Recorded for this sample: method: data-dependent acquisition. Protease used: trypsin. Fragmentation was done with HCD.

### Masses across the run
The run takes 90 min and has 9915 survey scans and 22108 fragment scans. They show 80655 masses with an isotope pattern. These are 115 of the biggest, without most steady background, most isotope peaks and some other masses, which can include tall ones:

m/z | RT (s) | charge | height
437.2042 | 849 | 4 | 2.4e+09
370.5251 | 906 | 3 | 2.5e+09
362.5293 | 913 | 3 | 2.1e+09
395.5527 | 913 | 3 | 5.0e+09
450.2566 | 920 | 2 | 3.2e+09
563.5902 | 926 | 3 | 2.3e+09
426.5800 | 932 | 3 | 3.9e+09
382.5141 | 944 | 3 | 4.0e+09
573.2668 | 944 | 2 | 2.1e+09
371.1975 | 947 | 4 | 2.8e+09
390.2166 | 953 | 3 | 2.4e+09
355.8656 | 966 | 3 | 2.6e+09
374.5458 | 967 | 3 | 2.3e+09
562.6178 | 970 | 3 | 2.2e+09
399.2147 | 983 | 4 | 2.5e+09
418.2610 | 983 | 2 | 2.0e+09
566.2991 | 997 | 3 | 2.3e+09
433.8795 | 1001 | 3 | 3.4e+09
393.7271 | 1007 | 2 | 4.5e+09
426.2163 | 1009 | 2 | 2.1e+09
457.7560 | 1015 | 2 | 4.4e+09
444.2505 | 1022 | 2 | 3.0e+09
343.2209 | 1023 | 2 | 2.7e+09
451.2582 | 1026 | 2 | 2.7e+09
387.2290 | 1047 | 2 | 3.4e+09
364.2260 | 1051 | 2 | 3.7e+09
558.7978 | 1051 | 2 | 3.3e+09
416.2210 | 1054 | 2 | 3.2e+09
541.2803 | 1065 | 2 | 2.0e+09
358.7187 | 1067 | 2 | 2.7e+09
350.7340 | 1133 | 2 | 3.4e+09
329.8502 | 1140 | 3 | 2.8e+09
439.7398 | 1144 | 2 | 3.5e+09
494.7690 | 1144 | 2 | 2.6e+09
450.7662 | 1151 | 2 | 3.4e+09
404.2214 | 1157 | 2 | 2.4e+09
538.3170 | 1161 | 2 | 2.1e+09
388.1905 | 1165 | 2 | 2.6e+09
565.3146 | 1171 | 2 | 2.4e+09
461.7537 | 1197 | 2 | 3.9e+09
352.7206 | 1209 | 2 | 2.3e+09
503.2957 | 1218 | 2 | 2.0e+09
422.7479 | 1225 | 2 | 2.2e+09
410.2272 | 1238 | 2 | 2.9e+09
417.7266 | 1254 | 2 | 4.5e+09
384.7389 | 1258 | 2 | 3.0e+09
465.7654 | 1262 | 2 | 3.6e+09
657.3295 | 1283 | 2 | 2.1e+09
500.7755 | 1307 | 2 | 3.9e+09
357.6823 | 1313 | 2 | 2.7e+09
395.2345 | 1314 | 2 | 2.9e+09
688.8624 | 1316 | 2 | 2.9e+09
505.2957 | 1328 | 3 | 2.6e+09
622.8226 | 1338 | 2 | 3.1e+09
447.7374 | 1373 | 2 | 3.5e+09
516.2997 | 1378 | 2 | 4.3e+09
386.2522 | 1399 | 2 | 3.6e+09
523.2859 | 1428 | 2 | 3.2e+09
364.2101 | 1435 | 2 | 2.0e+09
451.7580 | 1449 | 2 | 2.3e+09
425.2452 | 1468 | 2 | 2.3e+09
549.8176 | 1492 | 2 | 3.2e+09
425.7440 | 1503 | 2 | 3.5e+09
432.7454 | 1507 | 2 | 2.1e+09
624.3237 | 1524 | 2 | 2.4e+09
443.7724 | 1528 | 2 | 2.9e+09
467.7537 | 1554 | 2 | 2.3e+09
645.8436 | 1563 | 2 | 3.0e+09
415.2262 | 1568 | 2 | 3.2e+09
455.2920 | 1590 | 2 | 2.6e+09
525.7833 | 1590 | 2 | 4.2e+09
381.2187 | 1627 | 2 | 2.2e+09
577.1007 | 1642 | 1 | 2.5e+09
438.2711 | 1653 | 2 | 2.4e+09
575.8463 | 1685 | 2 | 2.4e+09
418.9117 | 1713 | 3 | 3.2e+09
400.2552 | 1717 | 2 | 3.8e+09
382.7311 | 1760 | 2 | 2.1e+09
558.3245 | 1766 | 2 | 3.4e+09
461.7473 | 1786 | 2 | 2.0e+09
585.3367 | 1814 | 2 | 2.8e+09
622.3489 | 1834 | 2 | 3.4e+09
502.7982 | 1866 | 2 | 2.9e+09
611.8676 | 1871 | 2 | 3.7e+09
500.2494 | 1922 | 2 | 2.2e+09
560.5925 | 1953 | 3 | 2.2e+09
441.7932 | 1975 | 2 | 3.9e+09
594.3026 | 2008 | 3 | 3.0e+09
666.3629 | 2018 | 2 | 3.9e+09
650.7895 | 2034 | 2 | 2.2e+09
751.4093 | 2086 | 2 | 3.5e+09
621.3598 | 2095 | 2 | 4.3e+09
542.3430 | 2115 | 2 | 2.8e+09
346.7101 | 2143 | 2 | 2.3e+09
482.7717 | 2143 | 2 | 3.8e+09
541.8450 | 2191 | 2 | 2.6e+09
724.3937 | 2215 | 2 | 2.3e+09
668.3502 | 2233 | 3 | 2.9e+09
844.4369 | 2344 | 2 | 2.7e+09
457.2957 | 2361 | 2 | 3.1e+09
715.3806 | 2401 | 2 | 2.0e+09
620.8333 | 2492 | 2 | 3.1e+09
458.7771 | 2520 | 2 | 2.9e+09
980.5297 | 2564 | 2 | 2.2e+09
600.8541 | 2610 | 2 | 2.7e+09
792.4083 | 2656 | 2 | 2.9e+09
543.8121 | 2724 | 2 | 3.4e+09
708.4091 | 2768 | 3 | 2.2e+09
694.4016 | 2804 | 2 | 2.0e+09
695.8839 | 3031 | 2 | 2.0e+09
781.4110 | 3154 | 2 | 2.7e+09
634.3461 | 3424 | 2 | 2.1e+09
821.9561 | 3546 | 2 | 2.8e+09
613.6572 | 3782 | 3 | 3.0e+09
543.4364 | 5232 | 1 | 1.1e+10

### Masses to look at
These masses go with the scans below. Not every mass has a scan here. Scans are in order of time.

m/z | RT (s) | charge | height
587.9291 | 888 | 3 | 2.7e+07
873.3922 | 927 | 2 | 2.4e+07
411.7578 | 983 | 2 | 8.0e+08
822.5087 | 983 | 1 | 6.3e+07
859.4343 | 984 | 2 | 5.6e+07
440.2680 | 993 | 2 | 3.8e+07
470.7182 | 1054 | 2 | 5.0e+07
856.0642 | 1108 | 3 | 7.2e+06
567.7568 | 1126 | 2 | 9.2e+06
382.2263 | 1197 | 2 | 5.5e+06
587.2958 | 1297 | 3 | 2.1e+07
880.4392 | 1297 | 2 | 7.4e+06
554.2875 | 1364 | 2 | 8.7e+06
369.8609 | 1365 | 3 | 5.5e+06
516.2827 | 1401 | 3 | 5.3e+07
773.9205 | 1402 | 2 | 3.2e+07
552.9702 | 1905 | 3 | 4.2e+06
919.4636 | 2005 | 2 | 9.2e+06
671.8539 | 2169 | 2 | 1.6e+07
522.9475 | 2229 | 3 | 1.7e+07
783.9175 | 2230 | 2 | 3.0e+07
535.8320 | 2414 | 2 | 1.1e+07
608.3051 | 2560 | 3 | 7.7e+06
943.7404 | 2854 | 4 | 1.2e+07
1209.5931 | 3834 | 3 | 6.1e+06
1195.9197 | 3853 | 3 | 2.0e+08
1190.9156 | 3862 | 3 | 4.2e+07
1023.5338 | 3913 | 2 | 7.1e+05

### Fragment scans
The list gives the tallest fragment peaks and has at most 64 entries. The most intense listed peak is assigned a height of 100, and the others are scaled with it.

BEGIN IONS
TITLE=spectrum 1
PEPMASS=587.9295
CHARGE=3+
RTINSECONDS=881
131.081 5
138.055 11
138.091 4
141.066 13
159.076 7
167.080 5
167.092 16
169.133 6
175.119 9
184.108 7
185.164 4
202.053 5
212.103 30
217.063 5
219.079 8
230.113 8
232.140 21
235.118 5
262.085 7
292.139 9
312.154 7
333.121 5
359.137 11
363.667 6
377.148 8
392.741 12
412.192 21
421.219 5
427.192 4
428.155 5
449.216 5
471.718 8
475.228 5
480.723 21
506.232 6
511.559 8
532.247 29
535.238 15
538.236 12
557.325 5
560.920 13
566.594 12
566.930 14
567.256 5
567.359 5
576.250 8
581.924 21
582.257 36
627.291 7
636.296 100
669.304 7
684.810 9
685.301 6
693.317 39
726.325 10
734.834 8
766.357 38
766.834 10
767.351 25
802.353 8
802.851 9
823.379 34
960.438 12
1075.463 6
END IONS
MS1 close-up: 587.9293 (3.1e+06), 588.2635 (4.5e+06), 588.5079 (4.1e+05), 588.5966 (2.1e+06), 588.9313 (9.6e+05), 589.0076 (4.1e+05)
Peak identities: {"y1": 175.119, "y2": 232.140, "y5": 475.228, "y6": 532.247, "y7": 726.325, "y7^2": 363.667, "y8": 823.379, "y8^2": 412.192, "y9": 960.438, "y9^2": 480.723, "y10": 1075.463, "y10^2": 538.236, "y12^2": 636.296, "y13^2": 693.317, "y14^2": 766.834, "y14^3": 511.559, "y15^3": 535.238, "b2": 159.076, "b3": 230.113, "b4": 377.148, "y9-H2O^2": 471.718, "y12-H2O^2": 627.291, "y13-NH3^2": 684.810, "y14-CH4SO^2": 734.834, "b2-H2O": 141.066, "b3-H2O": 212.103, "b4-H2O": 359.137, "b5-CH4SO": 427.192, "b7-H2O": 669.304, "a2": 131.081, "p-CH4SO^3": 566.594, "p-H2O^3": 581.924, "p-NH3^3": 582.257, "AM[+15.9949] internal": 219.079, "HP internal": 235.118, "M[+15.9949]N internal": 262.085, "PH[+57.0215] internal": 292.139, "PVD internal": 312.154, "AM[+15.9949]N internal": 333.121, "PVDH internal": 449.216, "p-CH4SO^3 isotope": 566.930}
Assignment: GTAM[+15.9949]NPVDHPH[+57.0215]GGGEGR
How sure: leaning, 65%

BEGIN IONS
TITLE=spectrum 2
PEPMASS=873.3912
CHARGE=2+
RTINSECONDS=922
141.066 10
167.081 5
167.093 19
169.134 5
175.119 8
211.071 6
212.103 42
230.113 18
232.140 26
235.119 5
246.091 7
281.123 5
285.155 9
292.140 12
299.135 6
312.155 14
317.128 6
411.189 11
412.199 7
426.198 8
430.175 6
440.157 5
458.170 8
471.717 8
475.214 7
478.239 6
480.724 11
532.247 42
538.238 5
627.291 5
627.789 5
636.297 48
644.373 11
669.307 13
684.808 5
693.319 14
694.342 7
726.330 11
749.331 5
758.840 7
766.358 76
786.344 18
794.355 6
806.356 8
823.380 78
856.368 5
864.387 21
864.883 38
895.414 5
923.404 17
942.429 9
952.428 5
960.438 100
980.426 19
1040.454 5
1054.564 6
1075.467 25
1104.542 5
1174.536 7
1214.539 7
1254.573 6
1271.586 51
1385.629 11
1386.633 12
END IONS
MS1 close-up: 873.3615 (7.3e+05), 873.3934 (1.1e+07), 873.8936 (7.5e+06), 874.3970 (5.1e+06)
Peak identities: {"y1": 175.119, "y2": 232.140, "y6": 532.247, "y7": 669.307, "y8": 766.358, "y9": 960.438, "y9^2": 480.724, "y10": 1075.467, "y10^2": 538.238, "y11": 1174.536, "y12": 1271.586, "y12^2": 636.297, "y13": 1385.629, "y13^2": 693.319, "y14^2": 758.840, "y15^2": 794.355, "b3": 230.113, "b8": 786.344, "b9": 980.426, "b11": 1214.539, "y8-NH3": 749.331, "y9-H2O": 942.429, "y9-H2O^2": 471.717, "y12-H2O^2": 627.291, "y12-NH3^2": 627.789, "y13-NH3^2": 684.808, "b2-H2O": 141.066, "b3-H2O": 212.103, "b5-NH3": 458.170, "a9": 952.428, "p-H2O^2": 864.387, "p-NH3^2": 864.883, "PH internal": 235.119, "MN internal": 246.091, "H[+57.0215]P internal": 292.140, "PVD internal": 312.155, "AMN internal": 317.128, "NPVD internal": 426.198, "y13 isotope": 1386.633}
Assignment: GTAMNPVDH[+57.0215]PHGGGEGR
How sure: tentative, 40%
Other contenders: GTAMNPVDHPH[+57.0215]GGGEGR - doubtful, 30%

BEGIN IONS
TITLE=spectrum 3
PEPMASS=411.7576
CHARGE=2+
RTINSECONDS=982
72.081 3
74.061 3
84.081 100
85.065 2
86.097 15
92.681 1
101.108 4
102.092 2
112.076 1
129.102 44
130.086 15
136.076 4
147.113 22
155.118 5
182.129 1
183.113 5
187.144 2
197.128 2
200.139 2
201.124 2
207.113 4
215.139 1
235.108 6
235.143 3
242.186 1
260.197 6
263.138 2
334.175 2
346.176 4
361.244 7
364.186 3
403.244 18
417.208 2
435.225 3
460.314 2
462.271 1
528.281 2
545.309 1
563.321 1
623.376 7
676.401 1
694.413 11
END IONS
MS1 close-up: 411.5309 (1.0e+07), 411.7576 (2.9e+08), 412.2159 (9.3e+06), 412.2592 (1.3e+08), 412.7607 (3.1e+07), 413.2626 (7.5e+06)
Peak identities: {"y1": 147.113, "y2": 260.197, "y3": 361.244, "y4": 460.314, "y5": 623.376, "y6": 694.413, "b2": 200.139, "b4": 462.271, "b5": 563.321, "b6": 676.401, "y1-H2O": 129.102, "y1-NH3": 130.086, "y2-H2O": 242.186, "b2-H2O": 182.129, "b2-NH3": 183.113, "b3-NH3": 346.176, "b5-H2O": 545.309, "a1": 101.108, "p-NH3^2": 403.244, "TL-CO internal": 187.144, "TL-H2O internal": 197.128, "VT internal": 201.124, "AY-CO internal": 207.113, "TL internal": 215.139, "AY internal": 235.108, "YV-CO internal": 235.143, "YV internal": 263.138, "AYV internal": 334.175, "YVT internal": 364.186, "AYVT internal": 435.225, "immonium V": 72.081, "immonium T": 74.061, "immonium K-NH3": 84.081, "immonium L/I": 86.097, "immonium Y": 136.076}
Assignment: KAYVTLK
How sure: confident, 99%

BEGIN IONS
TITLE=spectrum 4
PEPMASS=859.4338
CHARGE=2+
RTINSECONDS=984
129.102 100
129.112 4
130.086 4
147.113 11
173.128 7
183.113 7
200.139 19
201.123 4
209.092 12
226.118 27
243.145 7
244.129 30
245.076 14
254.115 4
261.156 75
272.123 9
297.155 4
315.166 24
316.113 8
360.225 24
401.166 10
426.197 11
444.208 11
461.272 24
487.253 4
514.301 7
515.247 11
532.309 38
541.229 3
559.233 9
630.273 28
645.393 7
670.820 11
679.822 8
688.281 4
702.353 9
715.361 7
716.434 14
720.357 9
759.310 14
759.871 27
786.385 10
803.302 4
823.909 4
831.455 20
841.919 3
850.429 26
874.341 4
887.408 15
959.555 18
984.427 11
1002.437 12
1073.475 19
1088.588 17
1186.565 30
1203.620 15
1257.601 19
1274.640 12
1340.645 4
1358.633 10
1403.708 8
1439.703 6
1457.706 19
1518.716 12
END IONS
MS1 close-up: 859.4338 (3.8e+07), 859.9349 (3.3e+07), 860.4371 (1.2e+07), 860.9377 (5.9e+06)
Peak identities: {"y1": 147.113, "y2": 261.156, "y3": 360.225, "y4": 461.272, "y5": 532.309, "y6": 645.393, "y7": 716.434, "y8": 831.455, "y9": 959.555, "y10": 1088.588, "y11": 1203.620, "y12": 1274.640, "y13": 1403.708, "y13^2": 702.353, "y14": 1518.716, "y14^2": 759.871, "y15^2": 823.909, "b2": 200.139, "b3": 315.166, "b4": 444.208, "b5": 515.247, "b6": 630.273, "b7": 759.310, "b8": 887.408, "b9": 1002.437, "b10": 1073.475, "b11": 1186.565, "b12": 1257.601, "b13": 1358.633, "b13^2": 679.822, "b14": 1457.706, "b15^2": 786.385, "y1-H2O": 129.102, "y1-NH3": 130.086, "y2-H2O": 243.145, "y2-NH3": 244.129, "y5-H2O": 514.301, "b2-NH3": 183.113, "b3-H2O": 297.155, "b4-H2O": 426.197, "b9-H2O": 984.427, "b13-H2O": 1340.645, "b13-H2O^2": 670.820, "b14-H2O": 1439.703, "b14-H2O^2": 720.357, "a5": 487.253, "p-H2O^2": 850.429, "TV-CO internal": 173.128, "TV internal": 201.123, "DE internal": 245.076, "DEA internal": 316.113}
Assignment: AKDEADEKDAIATVNK
How sure: confident, 99%

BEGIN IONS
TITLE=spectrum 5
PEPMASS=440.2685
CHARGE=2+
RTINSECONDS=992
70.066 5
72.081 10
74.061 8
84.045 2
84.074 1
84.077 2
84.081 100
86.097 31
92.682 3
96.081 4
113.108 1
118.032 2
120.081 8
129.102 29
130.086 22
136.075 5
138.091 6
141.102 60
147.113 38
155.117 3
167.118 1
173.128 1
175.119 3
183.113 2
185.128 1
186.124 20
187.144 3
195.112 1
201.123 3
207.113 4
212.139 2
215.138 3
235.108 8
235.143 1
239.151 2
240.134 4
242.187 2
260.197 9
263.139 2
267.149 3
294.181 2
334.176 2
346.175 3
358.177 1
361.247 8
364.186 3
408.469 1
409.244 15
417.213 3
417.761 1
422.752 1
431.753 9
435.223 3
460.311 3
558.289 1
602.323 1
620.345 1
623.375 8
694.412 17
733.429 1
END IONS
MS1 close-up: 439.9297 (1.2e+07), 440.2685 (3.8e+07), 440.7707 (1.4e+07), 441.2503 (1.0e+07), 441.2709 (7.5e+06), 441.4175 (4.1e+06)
Compared with scan 3, this peptide measures about 57.02 Da heavier. Recurring here: that scan's y1, y2, y3, y4, y5 and y6. Moved by the same mass: that scan's b5 to 620.345, b6 to 733.429.
Peak identities: {"y1": 147.113, "y2": 260.197, "y3": 361.247, "y4": 460.311, "y5": 623.375, "y6": 694.412, "b1": 186.124, "b5": 620.345, "b6": 733.429, "y1-H2O": 129.102, "y1-NH3": 130.086, "y2-H2O": 242.187, "b2-H2O": 239.151, "b2-NH3": 240.134, "b5-H2O": 602.323, "p-NH3^2": 431.753, "AYV internal": 334.176, "YVT-H2O internal": 346.175, "YVT internal": 364.186, "AYVT internal": 435.223, "immonium V": 72.081, "immonium T": 74.061, "immonium K-NH3": 84.081, "immonium L/I": 86.097, "immonium Y": 136.075}
Assignment: [+57.0215]-KAYVTLK
How sure: tentative, 55%
Other contenders: K[+57.0215]AYVTLK - doubtful, 35%

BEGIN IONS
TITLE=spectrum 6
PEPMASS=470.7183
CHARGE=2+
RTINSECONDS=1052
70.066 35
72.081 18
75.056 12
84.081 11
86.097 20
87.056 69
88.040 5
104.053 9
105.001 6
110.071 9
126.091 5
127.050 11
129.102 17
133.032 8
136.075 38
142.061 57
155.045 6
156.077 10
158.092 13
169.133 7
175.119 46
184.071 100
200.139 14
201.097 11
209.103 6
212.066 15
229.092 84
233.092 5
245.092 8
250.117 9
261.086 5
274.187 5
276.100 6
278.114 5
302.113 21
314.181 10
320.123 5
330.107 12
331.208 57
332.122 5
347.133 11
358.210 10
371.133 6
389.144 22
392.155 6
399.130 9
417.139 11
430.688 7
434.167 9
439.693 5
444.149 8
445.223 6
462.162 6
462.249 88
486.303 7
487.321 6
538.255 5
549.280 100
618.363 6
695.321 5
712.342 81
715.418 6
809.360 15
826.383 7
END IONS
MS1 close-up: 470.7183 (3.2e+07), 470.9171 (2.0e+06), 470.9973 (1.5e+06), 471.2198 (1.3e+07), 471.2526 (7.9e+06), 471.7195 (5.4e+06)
Peak identities: {"y1": 175.119, "y2": 274.187, "y3": 331.208, "y4": 462.249, "y5": 549.280, "y6": 712.342, "y7": 826.383, "b2": 229.092, "b3": 392.155, "y1-NH3": 158.092, "y3-NH3": 314.181, "y4-NH3": 445.223, "y6-NH3": 695.321, "y7-NH3": 809.360, "b2-NH3": 212.066, "b4-NH3": 462.162, "a1": 87.056, "a2": 201.097, "NY-CO internal": 250.117, "SMG internal": 276.100, "NY internal": 278.114, "immonium V": 72.081, "immonium M": 104.053, "immonium Y": 136.075}
Assignment: [+57.0215]-GNYSMGVR
How sure: fairly confident, 90%

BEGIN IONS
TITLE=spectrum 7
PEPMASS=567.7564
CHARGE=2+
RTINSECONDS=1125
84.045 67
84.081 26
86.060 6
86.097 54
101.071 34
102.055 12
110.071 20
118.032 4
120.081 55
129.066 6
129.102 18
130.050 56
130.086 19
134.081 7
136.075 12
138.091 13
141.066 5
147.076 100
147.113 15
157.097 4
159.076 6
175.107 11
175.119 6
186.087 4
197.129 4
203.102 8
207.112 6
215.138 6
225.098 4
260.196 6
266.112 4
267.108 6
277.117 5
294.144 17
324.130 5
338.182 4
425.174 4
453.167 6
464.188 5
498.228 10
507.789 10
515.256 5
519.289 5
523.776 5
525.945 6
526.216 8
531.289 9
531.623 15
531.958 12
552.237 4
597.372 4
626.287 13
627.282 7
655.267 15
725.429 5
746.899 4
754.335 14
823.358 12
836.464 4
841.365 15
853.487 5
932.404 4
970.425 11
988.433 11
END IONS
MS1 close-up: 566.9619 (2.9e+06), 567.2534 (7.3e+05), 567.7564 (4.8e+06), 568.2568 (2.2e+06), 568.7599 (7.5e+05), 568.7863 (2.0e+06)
Peak identities: {"y1": 147.076, "y2": 294.144, "y8": 932.404, "b2": 203.102, "b6": 655.267, "b7": 754.335, "b8": 841.365, "b9": 988.433, "y1-H2O": 129.066, "y1-NH3": 130.050, "y2-NH3": 277.117, "b8-H2O": 823.358, "b9-H2O": 970.425, "a2": 175.107, "TG-H2O internal": 141.066, "TG internal": 159.076, "EH internal": 267.108, "GEH internal": 324.130, "TGEH internal": 425.174, "immonium E-H2O": 84.045, "immonium Q": 101.071, "immonium E": 102.055, "immonium H": 110.071, "immonium F": 120.081}
Assignment: TTGEHEVSFQ
How sure: confident, 99%

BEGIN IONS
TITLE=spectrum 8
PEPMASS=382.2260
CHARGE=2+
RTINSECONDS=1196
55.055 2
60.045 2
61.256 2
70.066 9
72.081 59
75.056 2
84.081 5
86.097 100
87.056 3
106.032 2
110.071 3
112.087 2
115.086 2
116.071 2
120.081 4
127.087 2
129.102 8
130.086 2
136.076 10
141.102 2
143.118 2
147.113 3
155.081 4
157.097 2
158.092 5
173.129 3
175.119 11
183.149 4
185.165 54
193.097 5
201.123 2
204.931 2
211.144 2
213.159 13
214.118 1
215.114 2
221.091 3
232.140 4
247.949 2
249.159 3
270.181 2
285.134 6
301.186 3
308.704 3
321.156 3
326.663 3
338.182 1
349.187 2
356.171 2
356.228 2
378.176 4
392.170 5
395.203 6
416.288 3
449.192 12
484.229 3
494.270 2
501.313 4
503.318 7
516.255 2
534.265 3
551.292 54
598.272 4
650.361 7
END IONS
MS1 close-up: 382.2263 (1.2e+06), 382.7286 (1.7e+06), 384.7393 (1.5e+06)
Peak identities: {"y1": 175.119, "y2": 338.182, "y3": 395.203, "y4": 494.270, "y5": 551.292, "y6": 650.361, "b2": 213.159, "b3": 270.181, "y1-NH3": 158.092, "y2-NH3": 321.156, "y3-NH3": 378.176, "y5-NH3": 534.265, "a2": 185.165, "VG-CO internal": 129.102, "VG internal": 157.097, "GY-CO internal": 193.097, "GVG internal": 214.118, "GY internal": 221.091, "immonium V": 72.081, "immonium L/I": 86.097, "immonium R-NH3": 112.087, "immonium Y": 136.076}
Assignment: LVGVGYR
How sure: confident, 99%

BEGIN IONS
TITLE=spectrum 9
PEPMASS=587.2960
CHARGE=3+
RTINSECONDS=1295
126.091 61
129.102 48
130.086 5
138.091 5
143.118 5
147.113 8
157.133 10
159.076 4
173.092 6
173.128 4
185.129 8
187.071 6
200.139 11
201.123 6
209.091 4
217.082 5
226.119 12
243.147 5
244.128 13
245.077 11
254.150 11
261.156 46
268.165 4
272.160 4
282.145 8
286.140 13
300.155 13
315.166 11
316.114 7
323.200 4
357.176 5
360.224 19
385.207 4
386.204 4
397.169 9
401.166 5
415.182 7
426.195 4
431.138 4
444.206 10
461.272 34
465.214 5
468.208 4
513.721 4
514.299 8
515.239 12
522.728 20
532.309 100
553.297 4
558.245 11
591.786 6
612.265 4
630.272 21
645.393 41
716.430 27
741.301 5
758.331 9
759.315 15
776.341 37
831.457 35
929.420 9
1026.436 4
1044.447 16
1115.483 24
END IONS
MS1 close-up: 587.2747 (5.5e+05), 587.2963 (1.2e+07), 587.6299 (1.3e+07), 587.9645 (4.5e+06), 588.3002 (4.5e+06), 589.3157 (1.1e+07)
Compared with scan 4, this peptide measures about 42.01 Da heavier. Recurring here: that scan's y1, y2, y3, y4, y5, y6, y7 and y8. Moved by the same mass: scan 4's b8 to 929.420, b9 to 1044.447, b10 to 1115.483.
Peak identities: {"y1": 147.113, "y2": 261.156, "y3": 360.224, "y4": 461.272, "y5": 532.309, "y6": 645.393, "y6^2": 323.200, "y7": 716.430, "y8": 831.457, "b2": 200.139, "b3": 315.166, "b4": 444.206, "b6": 630.272, "b7": 759.315, "b8": 929.420, "b8^2": 465.214, "b9": 1044.447, "b9^2": 522.728, "b10": 1115.483, "b10^2": 558.245, "y1-H2O": 129.102, "y1-NH3": 130.086, "y2-H2O": 243.147, "y2-NH3": 244.128, "y5-H2O": 514.299, "b4-H2O": 426.195, "b6-H2O": 612.265, "b7-H2O": 741.301, "b9-H2O": 1026.436, "b9-H2O^2": 513.721, "AI-CO internal": 157.133, "AD-CO internal": 159.076, "AT internal": 173.092, "TV-CO internal": 173.128, "AI internal": 185.129, "AD internal": 187.071, "TV internal": 201.123, "DE-CO internal": 217.082, "DE internal": 245.077, "ATV-H2O internal": 254.150, "ATV internal": 272.160, "EK[+42.0106]-H2O internal": 282.145, "K[+42.0106]D internal": 286.140, "EK[+42.0106] internal": 300.155, "DEA internal": 316.114, "K[+42.0106]DA internal": 357.176, "ATVN internal": 386.204, "DEK[+42.0106]-H2O internal": 397.169, "DEK[+42.0106] internal": 415.182, "DEAD internal": 431.138, "immonium K(ac)-NH3": 126.091, "immonium K(ac)": 143.118}
Assignment: AKDEADEK[+42.0106]DAIATVNK
How sure: fairly confident, 90%

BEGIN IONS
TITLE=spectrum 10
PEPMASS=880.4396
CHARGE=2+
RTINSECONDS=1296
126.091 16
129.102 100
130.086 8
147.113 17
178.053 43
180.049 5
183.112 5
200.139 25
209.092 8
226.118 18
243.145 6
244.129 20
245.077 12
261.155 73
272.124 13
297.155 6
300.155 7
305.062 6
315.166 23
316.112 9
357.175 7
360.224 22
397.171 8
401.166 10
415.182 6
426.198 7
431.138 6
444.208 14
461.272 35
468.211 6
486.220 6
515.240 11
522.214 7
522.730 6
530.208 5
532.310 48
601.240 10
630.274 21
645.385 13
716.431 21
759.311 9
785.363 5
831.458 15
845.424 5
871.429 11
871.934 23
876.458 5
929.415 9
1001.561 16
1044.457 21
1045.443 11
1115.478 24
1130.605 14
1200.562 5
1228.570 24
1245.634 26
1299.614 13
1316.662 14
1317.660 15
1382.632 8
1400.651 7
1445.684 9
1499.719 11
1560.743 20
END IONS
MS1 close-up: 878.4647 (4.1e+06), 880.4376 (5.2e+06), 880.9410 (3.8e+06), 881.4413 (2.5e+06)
The same neutral mass as scan 9, in a different charge state and at about the same time. Recurring here: that scan's y1, y2, y3, y4, y5, y6, y7 and y8.
Peak identities: {"y1": 147.113, "y2": 261.155, "y3": 360.224, "y4": 461.272, "y5": 532.310, "y6": 645.385, "y7": 716.431, "y8": 831.458, "y9": 1001.561, "y10": 1130.605, "y11": 1245.634, "y12": 1316.662, "y14": 1560.743, "b2": 200.139, "b3": 315.166, "b4": 444.208, "b5": 515.240, "b6": 630.274, "b7": 759.311, "b8": 929.415, "b9": 1044.457, "b9^2": 522.730, "b10": 1115.478, "b11": 1228.570, "b12": 1299.614, "b13": 1400.651, "b14": 1499.719, "y1-H2O": 129.102, "y1-NH3": 130.086, "y2-H2O": 243.145, "y2-NH3": 244.129, "b2-NH3": 183.112, "b3-H2O": 297.155, "b4-H2O": 426.198, "b13-H2O": 1382.632, "p-H2O^2": 871.429, "p-NH3^2": 871.934, "DE internal": 245.077, "EK[+42.0106] internal": 300.155, "DEA internal": 316.112, "K[+42.0106]DA internal": 357.175, "DEK[+42.0106]-H2O internal": 397.171, "DEK[+42.0106] internal": 415.182, "DEAD internal": 431.138, "ADEK[+42.0106] internal": 486.220, "DEK[+42.0106]D internal": 530.208, "immonium K(ac)-NH3": 126.091, "y12 isotope": 1317.660}
Assignment: AKDEADEK[+42.0106]DAIATVNK
How sure: fairly confident, 90%

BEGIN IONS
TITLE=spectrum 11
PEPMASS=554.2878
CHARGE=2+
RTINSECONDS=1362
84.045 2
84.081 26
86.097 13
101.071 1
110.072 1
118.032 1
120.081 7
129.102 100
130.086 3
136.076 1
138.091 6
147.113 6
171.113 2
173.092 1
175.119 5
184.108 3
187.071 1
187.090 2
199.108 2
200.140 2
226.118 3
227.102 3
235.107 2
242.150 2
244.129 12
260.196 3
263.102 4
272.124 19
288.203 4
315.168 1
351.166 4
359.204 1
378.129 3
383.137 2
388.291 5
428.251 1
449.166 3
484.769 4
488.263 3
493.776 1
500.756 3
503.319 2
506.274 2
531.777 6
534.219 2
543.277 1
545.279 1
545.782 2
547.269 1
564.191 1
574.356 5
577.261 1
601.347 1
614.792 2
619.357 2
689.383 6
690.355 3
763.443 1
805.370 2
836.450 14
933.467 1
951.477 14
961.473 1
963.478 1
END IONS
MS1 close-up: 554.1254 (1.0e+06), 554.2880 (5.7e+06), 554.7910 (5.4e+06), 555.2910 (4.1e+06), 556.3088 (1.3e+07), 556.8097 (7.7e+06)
Peak identities: {"y1": 147.113, "y2": 260.196, "y3": 388.291, "y4": 503.319, "y5": 574.356, "y6": 689.383, "y7": 836.450, "y8": 951.477, "b2": 272.124, "b4": 534.219, "y1-NH3": 130.086, "y8-H2O": 933.467, "a1": 129.102, "a2": 244.129, "p-H2O^2": 545.279, "DA internal": 187.071, "DF-CO internal": 235.107, "DF internal": 263.102, "ADK internal": 315.168, "DFD internal": 378.129, "ADKL internal": 428.251, "DFDA internal": 449.166, "immonium K-NH3": 84.081, "immonium L/I": 86.097, "immonium F": 120.081}
Assignment: [+57.0215]-VDFDADKLK
How sure: fairly confident, 85%

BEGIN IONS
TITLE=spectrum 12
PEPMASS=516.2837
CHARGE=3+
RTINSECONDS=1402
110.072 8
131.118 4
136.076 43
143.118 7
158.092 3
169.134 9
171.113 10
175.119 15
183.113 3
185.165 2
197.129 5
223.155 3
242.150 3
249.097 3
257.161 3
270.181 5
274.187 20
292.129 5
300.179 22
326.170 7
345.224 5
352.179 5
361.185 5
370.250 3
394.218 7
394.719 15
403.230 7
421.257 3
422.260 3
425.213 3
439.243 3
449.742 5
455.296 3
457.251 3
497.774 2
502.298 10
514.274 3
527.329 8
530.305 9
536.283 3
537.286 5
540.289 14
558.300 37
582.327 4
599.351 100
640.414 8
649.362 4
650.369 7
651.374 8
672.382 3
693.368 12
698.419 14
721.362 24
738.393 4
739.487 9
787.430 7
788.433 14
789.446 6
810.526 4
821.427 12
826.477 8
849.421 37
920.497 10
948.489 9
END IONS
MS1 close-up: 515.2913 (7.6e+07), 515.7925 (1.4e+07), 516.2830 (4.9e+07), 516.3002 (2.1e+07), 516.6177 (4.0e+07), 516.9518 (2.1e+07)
Peak identities: {"y1": 175.119, "y2": 274.187, "y3": 403.230, "y4": 502.298, "y5": 599.351, "y5^2": 300.179, "y6": 698.419, "y7": 826.477, "b5": 457.251, "b6": 558.300, "b7": 721.362, "b7^2": 361.185, "b8": 849.421, "b8^2": 425.213, "b9": 948.489, "y1-NH3": 158.092, "y2-NH3": 257.161, "y5-NH3": 582.327, "y9-NH3^2": 537.286, "b5-H2O": 439.243, "b6-H2O": 540.289, "b7-H2O^2": 352.179, "b10-H2O^2": 514.274, "a6": 530.305, "a7": 693.368, "a8": 821.427, "a9": 920.497, "VP-CO internal": 169.134, "VP internal": 197.129, "YQ internal": 292.129, "PVE internal": 326.170, "immonium Y": 136.076}
Assignment: RVGGSTYQVPVEVR
How sure: confident, 99%

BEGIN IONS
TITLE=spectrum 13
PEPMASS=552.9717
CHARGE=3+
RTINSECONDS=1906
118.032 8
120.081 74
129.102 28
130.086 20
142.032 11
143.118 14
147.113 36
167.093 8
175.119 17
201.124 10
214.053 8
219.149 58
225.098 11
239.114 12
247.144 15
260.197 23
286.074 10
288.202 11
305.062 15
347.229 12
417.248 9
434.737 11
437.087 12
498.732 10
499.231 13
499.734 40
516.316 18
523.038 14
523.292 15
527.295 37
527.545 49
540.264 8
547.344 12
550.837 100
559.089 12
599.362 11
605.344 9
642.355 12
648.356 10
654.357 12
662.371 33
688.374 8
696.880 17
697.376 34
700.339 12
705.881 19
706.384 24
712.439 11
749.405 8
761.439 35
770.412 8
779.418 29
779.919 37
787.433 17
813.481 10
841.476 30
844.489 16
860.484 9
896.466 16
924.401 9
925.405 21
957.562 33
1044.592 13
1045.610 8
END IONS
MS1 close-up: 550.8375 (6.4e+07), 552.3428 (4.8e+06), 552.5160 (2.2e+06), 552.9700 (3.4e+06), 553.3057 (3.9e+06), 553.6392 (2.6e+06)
Peak identities: {"y1": 147.113, "y6": 648.356, "y7": 761.439, "y9": 957.562, "y10": 1044.592, "y13^2": 705.881, "y14^2": 779.418, "b2": 247.144, "b6": 700.339, "b8": 896.466, "y1-H2O": 129.102, "y1-NH3": 130.086, "y13-H2O^2": 696.880, "y14-H2O^2": 770.412, "a2": 219.149, "immonium F": 120.081, "y13^2 isotope": 706.384, "y14^2 isotope": 779.919}
Assignment: VFQTHSPVIDSISVK
How sure: confident, 99%

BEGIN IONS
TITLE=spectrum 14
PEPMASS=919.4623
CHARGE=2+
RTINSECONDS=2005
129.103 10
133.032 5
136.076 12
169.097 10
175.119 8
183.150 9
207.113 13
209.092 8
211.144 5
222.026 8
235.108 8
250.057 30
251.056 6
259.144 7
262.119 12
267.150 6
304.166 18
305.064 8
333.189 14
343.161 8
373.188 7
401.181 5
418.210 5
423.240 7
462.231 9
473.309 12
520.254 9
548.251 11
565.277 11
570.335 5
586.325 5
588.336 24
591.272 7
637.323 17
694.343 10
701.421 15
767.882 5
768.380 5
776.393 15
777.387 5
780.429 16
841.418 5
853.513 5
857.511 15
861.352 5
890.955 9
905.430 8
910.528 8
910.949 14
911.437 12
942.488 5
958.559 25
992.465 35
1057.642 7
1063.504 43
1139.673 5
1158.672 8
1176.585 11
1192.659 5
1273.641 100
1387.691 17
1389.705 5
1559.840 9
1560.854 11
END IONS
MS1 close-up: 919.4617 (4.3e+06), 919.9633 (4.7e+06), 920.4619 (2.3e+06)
Peak identities: {"y1": 175.119, "y3": 333.189, "y4": 462.231, "y5": 591.272, "y6": 776.393, "y7": 905.430, "y8": 992.465, "y9": 1063.504, "y10": 1176.585, "y11": 1273.641, "y11^2": 637.323, "y12": 1387.691, "y12^2": 694.343, "y13^2": 767.882, "y14^2": 841.418, "b3": 304.166, "b5": 565.277, "b5-NH3": 548.251, "a2": 129.103, "p-NH3^2": 910.949, "PI-CO internal": 183.150, "PI internal": 211.144, "FN internal": 262.119, "y13^2 isotope": 768.380}
Assignment: VGFFNPIASEK[+57.0215]EEGTR
How sure: leaning, 70%

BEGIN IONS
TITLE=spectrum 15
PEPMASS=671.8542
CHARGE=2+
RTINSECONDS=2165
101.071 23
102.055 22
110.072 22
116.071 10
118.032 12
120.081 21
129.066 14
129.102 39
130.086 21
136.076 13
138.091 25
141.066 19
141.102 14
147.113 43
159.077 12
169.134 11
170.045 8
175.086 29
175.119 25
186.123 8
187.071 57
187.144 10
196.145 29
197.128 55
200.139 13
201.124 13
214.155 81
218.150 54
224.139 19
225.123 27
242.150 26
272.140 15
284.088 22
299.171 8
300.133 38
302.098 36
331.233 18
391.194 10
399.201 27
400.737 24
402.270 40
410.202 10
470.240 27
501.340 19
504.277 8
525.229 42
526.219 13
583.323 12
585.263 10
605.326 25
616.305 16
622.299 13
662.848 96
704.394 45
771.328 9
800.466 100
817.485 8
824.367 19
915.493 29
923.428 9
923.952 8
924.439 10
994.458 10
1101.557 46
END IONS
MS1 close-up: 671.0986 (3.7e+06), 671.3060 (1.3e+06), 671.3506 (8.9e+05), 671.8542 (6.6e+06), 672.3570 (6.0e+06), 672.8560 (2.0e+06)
Peak identities: {"y1": 147.113, "y2": 218.150, "y3": 331.233, "y4": 402.270, "y5": 501.340, "y7": 800.466, "y7^2": 400.737, "y8": 915.493, "y10": 1101.557, "b2": 242.150, "b3": 299.171, "y1-H2O": 129.102, "y1-NH3": 130.086, "y2-H2O": 200.139, "y2-NH3": 201.124, "b2-H2O": 224.139, "b2-NH3": 225.123, "b4-H2O": 410.202, "b5-H2O": 525.229, "b5-NH3": 526.219, "b8-H2O": 923.428, "b9-H2O": 994.458, "a1": 101.071, "a2": 214.155, "p-H2O^2": 662.848, "GE-CO internal": 159.077, "GE internal": 187.071, "PW[+15.9949]-CO internal": 272.140, "GED-H2O internal": 284.088, "PW[+15.9949] internal": 300.133, "GED internal": 302.098, "PW[+15.9949]V internal": 399.201, "PW[+15.9949]VA internal": 470.240, "PW[+15.9949]VAI internal": 583.323, "immonium E": 102.055}
Assignment: QLGEDPW[+15.9949]VAIAK
How sure: tentative, 60%
Other contenders: QLGEDP[+15.9949]WVAIAK - doubtful, 15%

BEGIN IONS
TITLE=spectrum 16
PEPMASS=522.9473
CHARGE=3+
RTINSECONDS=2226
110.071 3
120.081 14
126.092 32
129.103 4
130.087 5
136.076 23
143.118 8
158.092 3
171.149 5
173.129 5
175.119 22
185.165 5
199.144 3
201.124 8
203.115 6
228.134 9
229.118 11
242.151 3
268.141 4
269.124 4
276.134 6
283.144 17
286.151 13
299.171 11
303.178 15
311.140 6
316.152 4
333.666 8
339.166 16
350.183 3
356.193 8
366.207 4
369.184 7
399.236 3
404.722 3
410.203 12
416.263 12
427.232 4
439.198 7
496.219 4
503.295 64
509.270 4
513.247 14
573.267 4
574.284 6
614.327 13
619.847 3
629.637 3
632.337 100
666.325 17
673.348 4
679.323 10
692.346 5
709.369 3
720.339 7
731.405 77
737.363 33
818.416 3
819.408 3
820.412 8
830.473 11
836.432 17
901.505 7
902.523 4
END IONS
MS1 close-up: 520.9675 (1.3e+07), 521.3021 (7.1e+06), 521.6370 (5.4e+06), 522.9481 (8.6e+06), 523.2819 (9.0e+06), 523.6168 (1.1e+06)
Peak identities: {"y1": 175.119, "y2": 303.178, "y3": 416.263, "y4": 503.295, "y5": 632.337, "y6": 731.405, "y6^2": 366.207, "y7": 830.473, "y8": 901.505, "b2": 311.140, "b3": 439.198, "b4": 496.219, "b5": 666.325, "b5^2": 333.666, "b6": 737.363, "b6^2": 369.184, "b7": 836.432, "y1-NH3": 158.092, "y2-NH3": 286.151, "y3-NH3": 399.236, "y5-H2O": 614.327, "y11-H2O^2": 619.847, "b6-NH3": 720.339, "b7-H2O": 818.416, "b7-NH3": 819.408, "b7-NH3^2": 410.203, "a2": 283.144, "a6": 709.369, "VV-CO internal": 171.149, "SI-CO internal": 173.129, "VV internal": 199.144, "SI internal": 201.124, "GK[+42.0106] internal": 228.134, "VE internal": 229.118, "K[+42.0106]A internal": 242.151, "FQ internal": 276.134, "GK[+42.0106]A internal": 299.171, "VES internal": 316.152, "QGK[+42.0106] internal": 356.193, "QGK[+42.0106]A internal": 427.232, "immonium F": 120.081, "immonium K(ac)-NH3": 126.092, "immonium Y": 136.076, "immonium K(ac)": 143.118}
Assignment: YFQGK[+42.0106]AVVESIQR
How sure: fairly confident, 90%

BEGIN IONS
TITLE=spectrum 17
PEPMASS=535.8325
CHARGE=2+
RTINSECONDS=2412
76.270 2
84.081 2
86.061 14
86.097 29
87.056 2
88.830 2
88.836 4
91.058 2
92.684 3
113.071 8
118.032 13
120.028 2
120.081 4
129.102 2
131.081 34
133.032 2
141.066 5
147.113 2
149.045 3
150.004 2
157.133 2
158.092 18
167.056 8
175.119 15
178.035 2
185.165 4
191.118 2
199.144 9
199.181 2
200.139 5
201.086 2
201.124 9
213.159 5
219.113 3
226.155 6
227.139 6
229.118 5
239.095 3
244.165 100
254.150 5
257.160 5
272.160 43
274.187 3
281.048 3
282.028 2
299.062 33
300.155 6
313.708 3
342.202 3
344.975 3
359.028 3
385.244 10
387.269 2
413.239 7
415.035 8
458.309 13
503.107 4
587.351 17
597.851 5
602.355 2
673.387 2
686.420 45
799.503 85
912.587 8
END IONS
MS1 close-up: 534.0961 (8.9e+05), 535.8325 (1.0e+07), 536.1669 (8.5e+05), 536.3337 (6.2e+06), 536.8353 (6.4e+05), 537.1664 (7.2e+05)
Peak identities: {"y1": 175.119, "y2": 274.187, "y3": 387.269, "y4": 458.309, "y5": 587.351, "y6": 686.420, "y7": 799.503, "y8": 912.587, "b2": 272.160, "b3": 385.244, "y1-NH3": 158.092, "y2-NH3": 257.160, "b2-H2O": 254.150, "a1": 131.081, "a2": 244.165, "IV-CO internal": 185.165, "EA internal": 201.086, "VE-CO internal": 201.124, "IV internal": 213.159, "VE internal": 229.118, "VEA internal": 300.155, "IVE internal": 342.202, "IVEA internal": 413.239, "immonium L/I": 86.097}
Assignment: [+57.0215]-TLIVEAIVR
How sure: fairly confident, 85%

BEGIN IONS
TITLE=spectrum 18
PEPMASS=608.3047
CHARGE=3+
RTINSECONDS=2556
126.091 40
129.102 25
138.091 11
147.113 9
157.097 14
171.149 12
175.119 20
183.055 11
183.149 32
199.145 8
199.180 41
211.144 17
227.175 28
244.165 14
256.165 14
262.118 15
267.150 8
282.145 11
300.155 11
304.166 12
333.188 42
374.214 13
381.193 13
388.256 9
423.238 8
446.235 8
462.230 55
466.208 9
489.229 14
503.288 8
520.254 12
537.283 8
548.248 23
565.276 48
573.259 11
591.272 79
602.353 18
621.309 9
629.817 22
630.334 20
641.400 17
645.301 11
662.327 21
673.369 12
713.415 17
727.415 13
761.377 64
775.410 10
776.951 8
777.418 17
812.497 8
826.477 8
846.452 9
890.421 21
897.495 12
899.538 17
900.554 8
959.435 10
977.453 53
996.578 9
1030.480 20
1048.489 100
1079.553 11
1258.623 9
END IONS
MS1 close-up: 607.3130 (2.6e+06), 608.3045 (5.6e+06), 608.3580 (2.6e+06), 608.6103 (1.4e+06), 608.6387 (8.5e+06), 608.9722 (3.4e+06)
Peak identities: {"y1": 175.119, "y3": 333.188, "y4": 462.230, "y5": 591.272, "y6": 761.377, "y6^2": 381.193, "y7": 890.421, "y8": 977.453, "y8^2": 489.229, "y9": 1048.489, "y11": 1258.623, "y11^2": 629.817, "b2": 157.097, "b3": 304.166, "b5": 565.276, "b6": 662.327, "b7": 775.410, "b8": 846.452, "y5-H2O": 573.259, "y8-H2O": 959.435, "y9-H2O": 1030.480, "y11-NH3^2": 621.309, "b5-NH3": 548.248, "b6-NH3": 645.301, "a2": 129.102, "a5": 537.283, "PI-CO internal": 183.149, "PI internal": 211.144, "FN internal": 262.118, "EK[+42.0106]-H2O internal": 282.145, "EK[+42.0106] internal": 300.155, "GFFN internal": 466.208, "immonium K(ac)-NH3": 126.091}
Assignment: VGFFNPIASEK[+42.0106]EEGTR
How sure: fairly confident, 90%

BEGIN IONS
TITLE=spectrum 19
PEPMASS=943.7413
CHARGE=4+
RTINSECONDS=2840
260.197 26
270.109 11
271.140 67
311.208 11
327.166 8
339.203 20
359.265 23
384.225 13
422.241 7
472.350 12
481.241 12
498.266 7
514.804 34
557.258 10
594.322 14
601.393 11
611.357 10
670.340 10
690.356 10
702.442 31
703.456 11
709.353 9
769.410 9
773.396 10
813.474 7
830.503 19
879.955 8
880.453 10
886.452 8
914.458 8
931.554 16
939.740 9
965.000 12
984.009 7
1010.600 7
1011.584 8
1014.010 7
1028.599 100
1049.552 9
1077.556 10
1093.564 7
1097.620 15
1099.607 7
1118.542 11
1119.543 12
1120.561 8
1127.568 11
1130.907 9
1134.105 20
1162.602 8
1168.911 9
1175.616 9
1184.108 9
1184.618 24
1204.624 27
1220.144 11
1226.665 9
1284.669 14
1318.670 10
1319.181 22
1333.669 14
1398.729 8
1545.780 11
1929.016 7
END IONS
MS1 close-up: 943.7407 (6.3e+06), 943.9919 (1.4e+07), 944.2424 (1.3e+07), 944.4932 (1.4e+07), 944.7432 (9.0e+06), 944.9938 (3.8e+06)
Peak identities: none
Assignment: not identified

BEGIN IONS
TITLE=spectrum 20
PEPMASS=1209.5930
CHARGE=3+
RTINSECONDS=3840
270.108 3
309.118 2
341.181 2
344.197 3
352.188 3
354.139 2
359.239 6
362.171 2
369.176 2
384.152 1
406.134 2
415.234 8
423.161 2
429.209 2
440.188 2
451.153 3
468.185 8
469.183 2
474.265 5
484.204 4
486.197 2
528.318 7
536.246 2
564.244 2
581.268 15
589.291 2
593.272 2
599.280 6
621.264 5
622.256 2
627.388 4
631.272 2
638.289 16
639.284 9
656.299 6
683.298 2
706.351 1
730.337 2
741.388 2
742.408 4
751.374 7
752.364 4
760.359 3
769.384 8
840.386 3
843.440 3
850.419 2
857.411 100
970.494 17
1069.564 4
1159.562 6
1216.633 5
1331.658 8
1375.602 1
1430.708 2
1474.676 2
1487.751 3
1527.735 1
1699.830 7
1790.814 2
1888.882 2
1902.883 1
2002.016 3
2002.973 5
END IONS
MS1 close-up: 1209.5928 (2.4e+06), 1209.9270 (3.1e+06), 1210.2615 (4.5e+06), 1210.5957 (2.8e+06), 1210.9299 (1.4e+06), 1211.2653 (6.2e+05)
Peak identities: {"y3": 359.239, "y4": 474.265, "y5": 589.291, "y7": 760.359, "y8": 857.411, "y8^2": 429.209, "y9": 970.494, "y10": 1069.564, "y11": 1216.633, "y12": 1331.658, "y14": 1487.751, "y16": 1699.830, "y16^2": 850.419, "b4": 486.197, "b5": 599.280, "b6": 656.299, "b7": 769.384, "y8-NH3": 840.386, "b3-H2O": 354.139, "b4-H2O": 468.185, "b5-H2O": 581.268, "b6-H2O": 638.289, "b7-H2O": 751.374, "b7-NH3": 752.364, "a7": 741.388, "PDG internal": 270.108, "PVF internal": 344.197, "VDF internal": 362.171, "PDGV internal": 369.176, "PGND internal": 384.152, "PVFA internal": 415.234, "PDGVD internal": 484.204, "PVFAI internal": 528.318, "PVFAIV internal": 627.388, "PDGVDF internal": 631.272}
Assignment: [+57.0215]-EANNLGIPVFAIVDTNSDPDGVDFVIPGNDDAIR
How sure: doubtful, 20%
Other contenders: E[+57.0215]ANNLGIPVFAIVDTNSDPDGVDFVIPGNDDAIR - doubtful, 15%

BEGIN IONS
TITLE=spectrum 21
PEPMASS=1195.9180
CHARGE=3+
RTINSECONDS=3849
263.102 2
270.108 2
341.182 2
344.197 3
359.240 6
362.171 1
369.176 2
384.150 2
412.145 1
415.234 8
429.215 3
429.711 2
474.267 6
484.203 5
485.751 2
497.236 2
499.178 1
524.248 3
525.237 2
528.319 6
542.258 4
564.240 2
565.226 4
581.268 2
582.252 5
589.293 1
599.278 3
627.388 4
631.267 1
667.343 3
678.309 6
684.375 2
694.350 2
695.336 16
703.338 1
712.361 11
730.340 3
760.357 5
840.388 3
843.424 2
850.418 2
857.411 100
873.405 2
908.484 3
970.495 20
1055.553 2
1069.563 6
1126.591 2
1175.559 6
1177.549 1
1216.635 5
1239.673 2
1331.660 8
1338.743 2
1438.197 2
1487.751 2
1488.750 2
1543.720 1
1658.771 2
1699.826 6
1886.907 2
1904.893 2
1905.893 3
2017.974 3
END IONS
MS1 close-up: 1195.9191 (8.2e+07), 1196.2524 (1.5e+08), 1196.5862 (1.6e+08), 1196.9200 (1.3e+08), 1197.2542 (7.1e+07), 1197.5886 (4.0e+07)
Peak identities: none
Assignment: no confident match

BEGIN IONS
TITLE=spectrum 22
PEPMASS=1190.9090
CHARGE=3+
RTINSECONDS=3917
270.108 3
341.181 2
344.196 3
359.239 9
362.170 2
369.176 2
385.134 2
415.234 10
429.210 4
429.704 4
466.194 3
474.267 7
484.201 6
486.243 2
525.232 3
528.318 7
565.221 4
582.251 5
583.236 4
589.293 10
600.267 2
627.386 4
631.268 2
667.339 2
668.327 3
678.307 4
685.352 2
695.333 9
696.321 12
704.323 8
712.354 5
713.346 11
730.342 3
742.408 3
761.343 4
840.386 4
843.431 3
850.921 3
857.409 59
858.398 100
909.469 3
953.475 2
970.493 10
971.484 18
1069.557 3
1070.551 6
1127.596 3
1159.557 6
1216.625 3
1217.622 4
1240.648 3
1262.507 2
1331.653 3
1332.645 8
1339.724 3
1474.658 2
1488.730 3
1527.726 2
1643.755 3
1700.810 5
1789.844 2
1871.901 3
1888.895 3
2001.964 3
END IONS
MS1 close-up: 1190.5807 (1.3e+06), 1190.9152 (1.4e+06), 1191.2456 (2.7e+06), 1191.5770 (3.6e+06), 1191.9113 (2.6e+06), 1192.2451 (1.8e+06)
Peak identities: {"y3": 359.239, "y4": 474.267, "y5": 589.293, "y8": 857.409, "y8^2": 429.210, "y9": 970.493, "y10": 1069.557, "y11": 1216.625, "y12": 1331.653, "b6": 600.267, "b7": 713.346, "b9": 909.469, "b12": 1240.648, "b13": 1339.724, "b18": 1871.901, "y8-NH3": 840.386, "y9-NH3": 953.475, "b5-H2O": 525.232, "b6-H2O": 582.251, "b6-NH3": 583.236, "b7-H2O": 695.333, "b7-NH3": 696.321, "a7": 685.352, "PDG internal": 270.108, "PVF internal": 344.196, "VDF internal": 362.170, "PDGV internal": 369.176, "DPDG internal": 385.134, "PVFA internal": 415.234, "PDGVD internal": 484.201, "PVFAI internal": 528.318, "PVFAIV internal": 627.386, "PDGVDF internal": 631.268}
Assignment: EAN[+0.9840]NLGIPVFAIVDTNSDPDGVDFVIPGNDDAIR
How sure: doubtful, 35%
Other contenders: EANN[+0.9840]LGIPVFAIVDTNSDPDGVDFVIPGNDDAIR - doubtful, 30%; EANNLGIPVFAIVDTNSDPDGVDFVIPGN[+0.9840]DDAIR - doubtful, 20%

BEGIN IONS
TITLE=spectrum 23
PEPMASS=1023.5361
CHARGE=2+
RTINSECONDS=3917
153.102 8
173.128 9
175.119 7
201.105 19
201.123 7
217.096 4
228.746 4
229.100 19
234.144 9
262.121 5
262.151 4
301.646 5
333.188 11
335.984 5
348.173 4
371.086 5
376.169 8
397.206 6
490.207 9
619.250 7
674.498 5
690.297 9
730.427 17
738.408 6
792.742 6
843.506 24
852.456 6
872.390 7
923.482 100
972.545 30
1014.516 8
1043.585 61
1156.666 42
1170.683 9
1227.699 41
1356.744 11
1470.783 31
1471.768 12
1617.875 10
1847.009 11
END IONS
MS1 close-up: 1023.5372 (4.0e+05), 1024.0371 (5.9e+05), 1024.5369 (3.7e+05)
Peak identities: {"y1": 175.119, "y2": 262.151, "y3": 333.188, "y6": 730.427, "y7": 843.506, "y8": 972.545, "y9": 1043.585, "y10": 1156.666, "y11": 1227.699, "y12": 1356.744, "y13": 1470.783, "y14": 1617.875, "y16^2": 923.482, "b2": 201.123, "b8-H2O": 872.390, "a2": 173.128, "PM-CO internal": 201.105, "PM internal": 229.100, "PMF internal": 376.169, "PMFNE internal": 619.250}
Assignment: TVPMFNEALAELNK[+42.0106]IASR
How sure: fairly confident, 90%

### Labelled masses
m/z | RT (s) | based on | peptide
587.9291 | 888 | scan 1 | GTAM[+15.9949]NPVDHPH[+57.0215]GGGEGR (uncertain)
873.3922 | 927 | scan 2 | GTAMNPVDH[+57.0215]PHGGGEGR (only a guess)
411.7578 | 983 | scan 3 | KAYVTLK
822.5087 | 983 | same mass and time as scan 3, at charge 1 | KAYVTLK
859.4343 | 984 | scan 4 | AKDEADEKDAIATVNK
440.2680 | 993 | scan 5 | [+57.0215]-KAYVTLK (site uncertain)
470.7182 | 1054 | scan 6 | [+57.0215]-GNYSMGVR
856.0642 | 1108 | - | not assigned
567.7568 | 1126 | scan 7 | TTGEHEVSFQ
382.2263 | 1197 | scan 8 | LVGVGYR
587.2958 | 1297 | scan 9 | AKDEADEK[+42.0106]DAIATVNK
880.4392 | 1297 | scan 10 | AKDEADEK[+42.0106]DAIATVNK
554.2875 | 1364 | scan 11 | [+57.0215]-VDFDADKLK
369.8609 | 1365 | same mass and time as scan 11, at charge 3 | [+57.0215]-VDFDADKLK
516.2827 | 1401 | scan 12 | RVGGSTYQVPVEVR
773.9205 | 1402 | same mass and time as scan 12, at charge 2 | RVGGSTYQVPVEVR
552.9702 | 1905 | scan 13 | VFQTHSPVIDSISVK
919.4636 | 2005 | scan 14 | VGFFNPIASEK[+57.0215]EEGTR (uncertain)
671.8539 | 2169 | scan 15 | QLGEDPW[+15.9949]VAIAK (uncertain)
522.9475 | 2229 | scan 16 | YFQGK[+42.0106]AVVESIQR
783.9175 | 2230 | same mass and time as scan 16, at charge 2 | YFQGK[+42.0106]AVVESIQR
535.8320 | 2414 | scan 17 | [+57.0215]-TLIVEAIVR
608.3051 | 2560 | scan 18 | VGFFNPIASEK[+42.0106]EEGTR
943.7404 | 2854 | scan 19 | not assigned
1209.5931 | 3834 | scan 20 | [+57.0215]-EANNLGIPVFAIVDTNSDPDGVDFVIPGNDDAIR (only a guess)
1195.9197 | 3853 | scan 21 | not assigned
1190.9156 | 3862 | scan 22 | EAN[+0.9840]NLGIPVFAIVDTNSDPDGVDFVIPGNDDAIR (site uncertain)
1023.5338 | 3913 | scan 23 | TVPMFNEALAELNK[+42.0106]IASR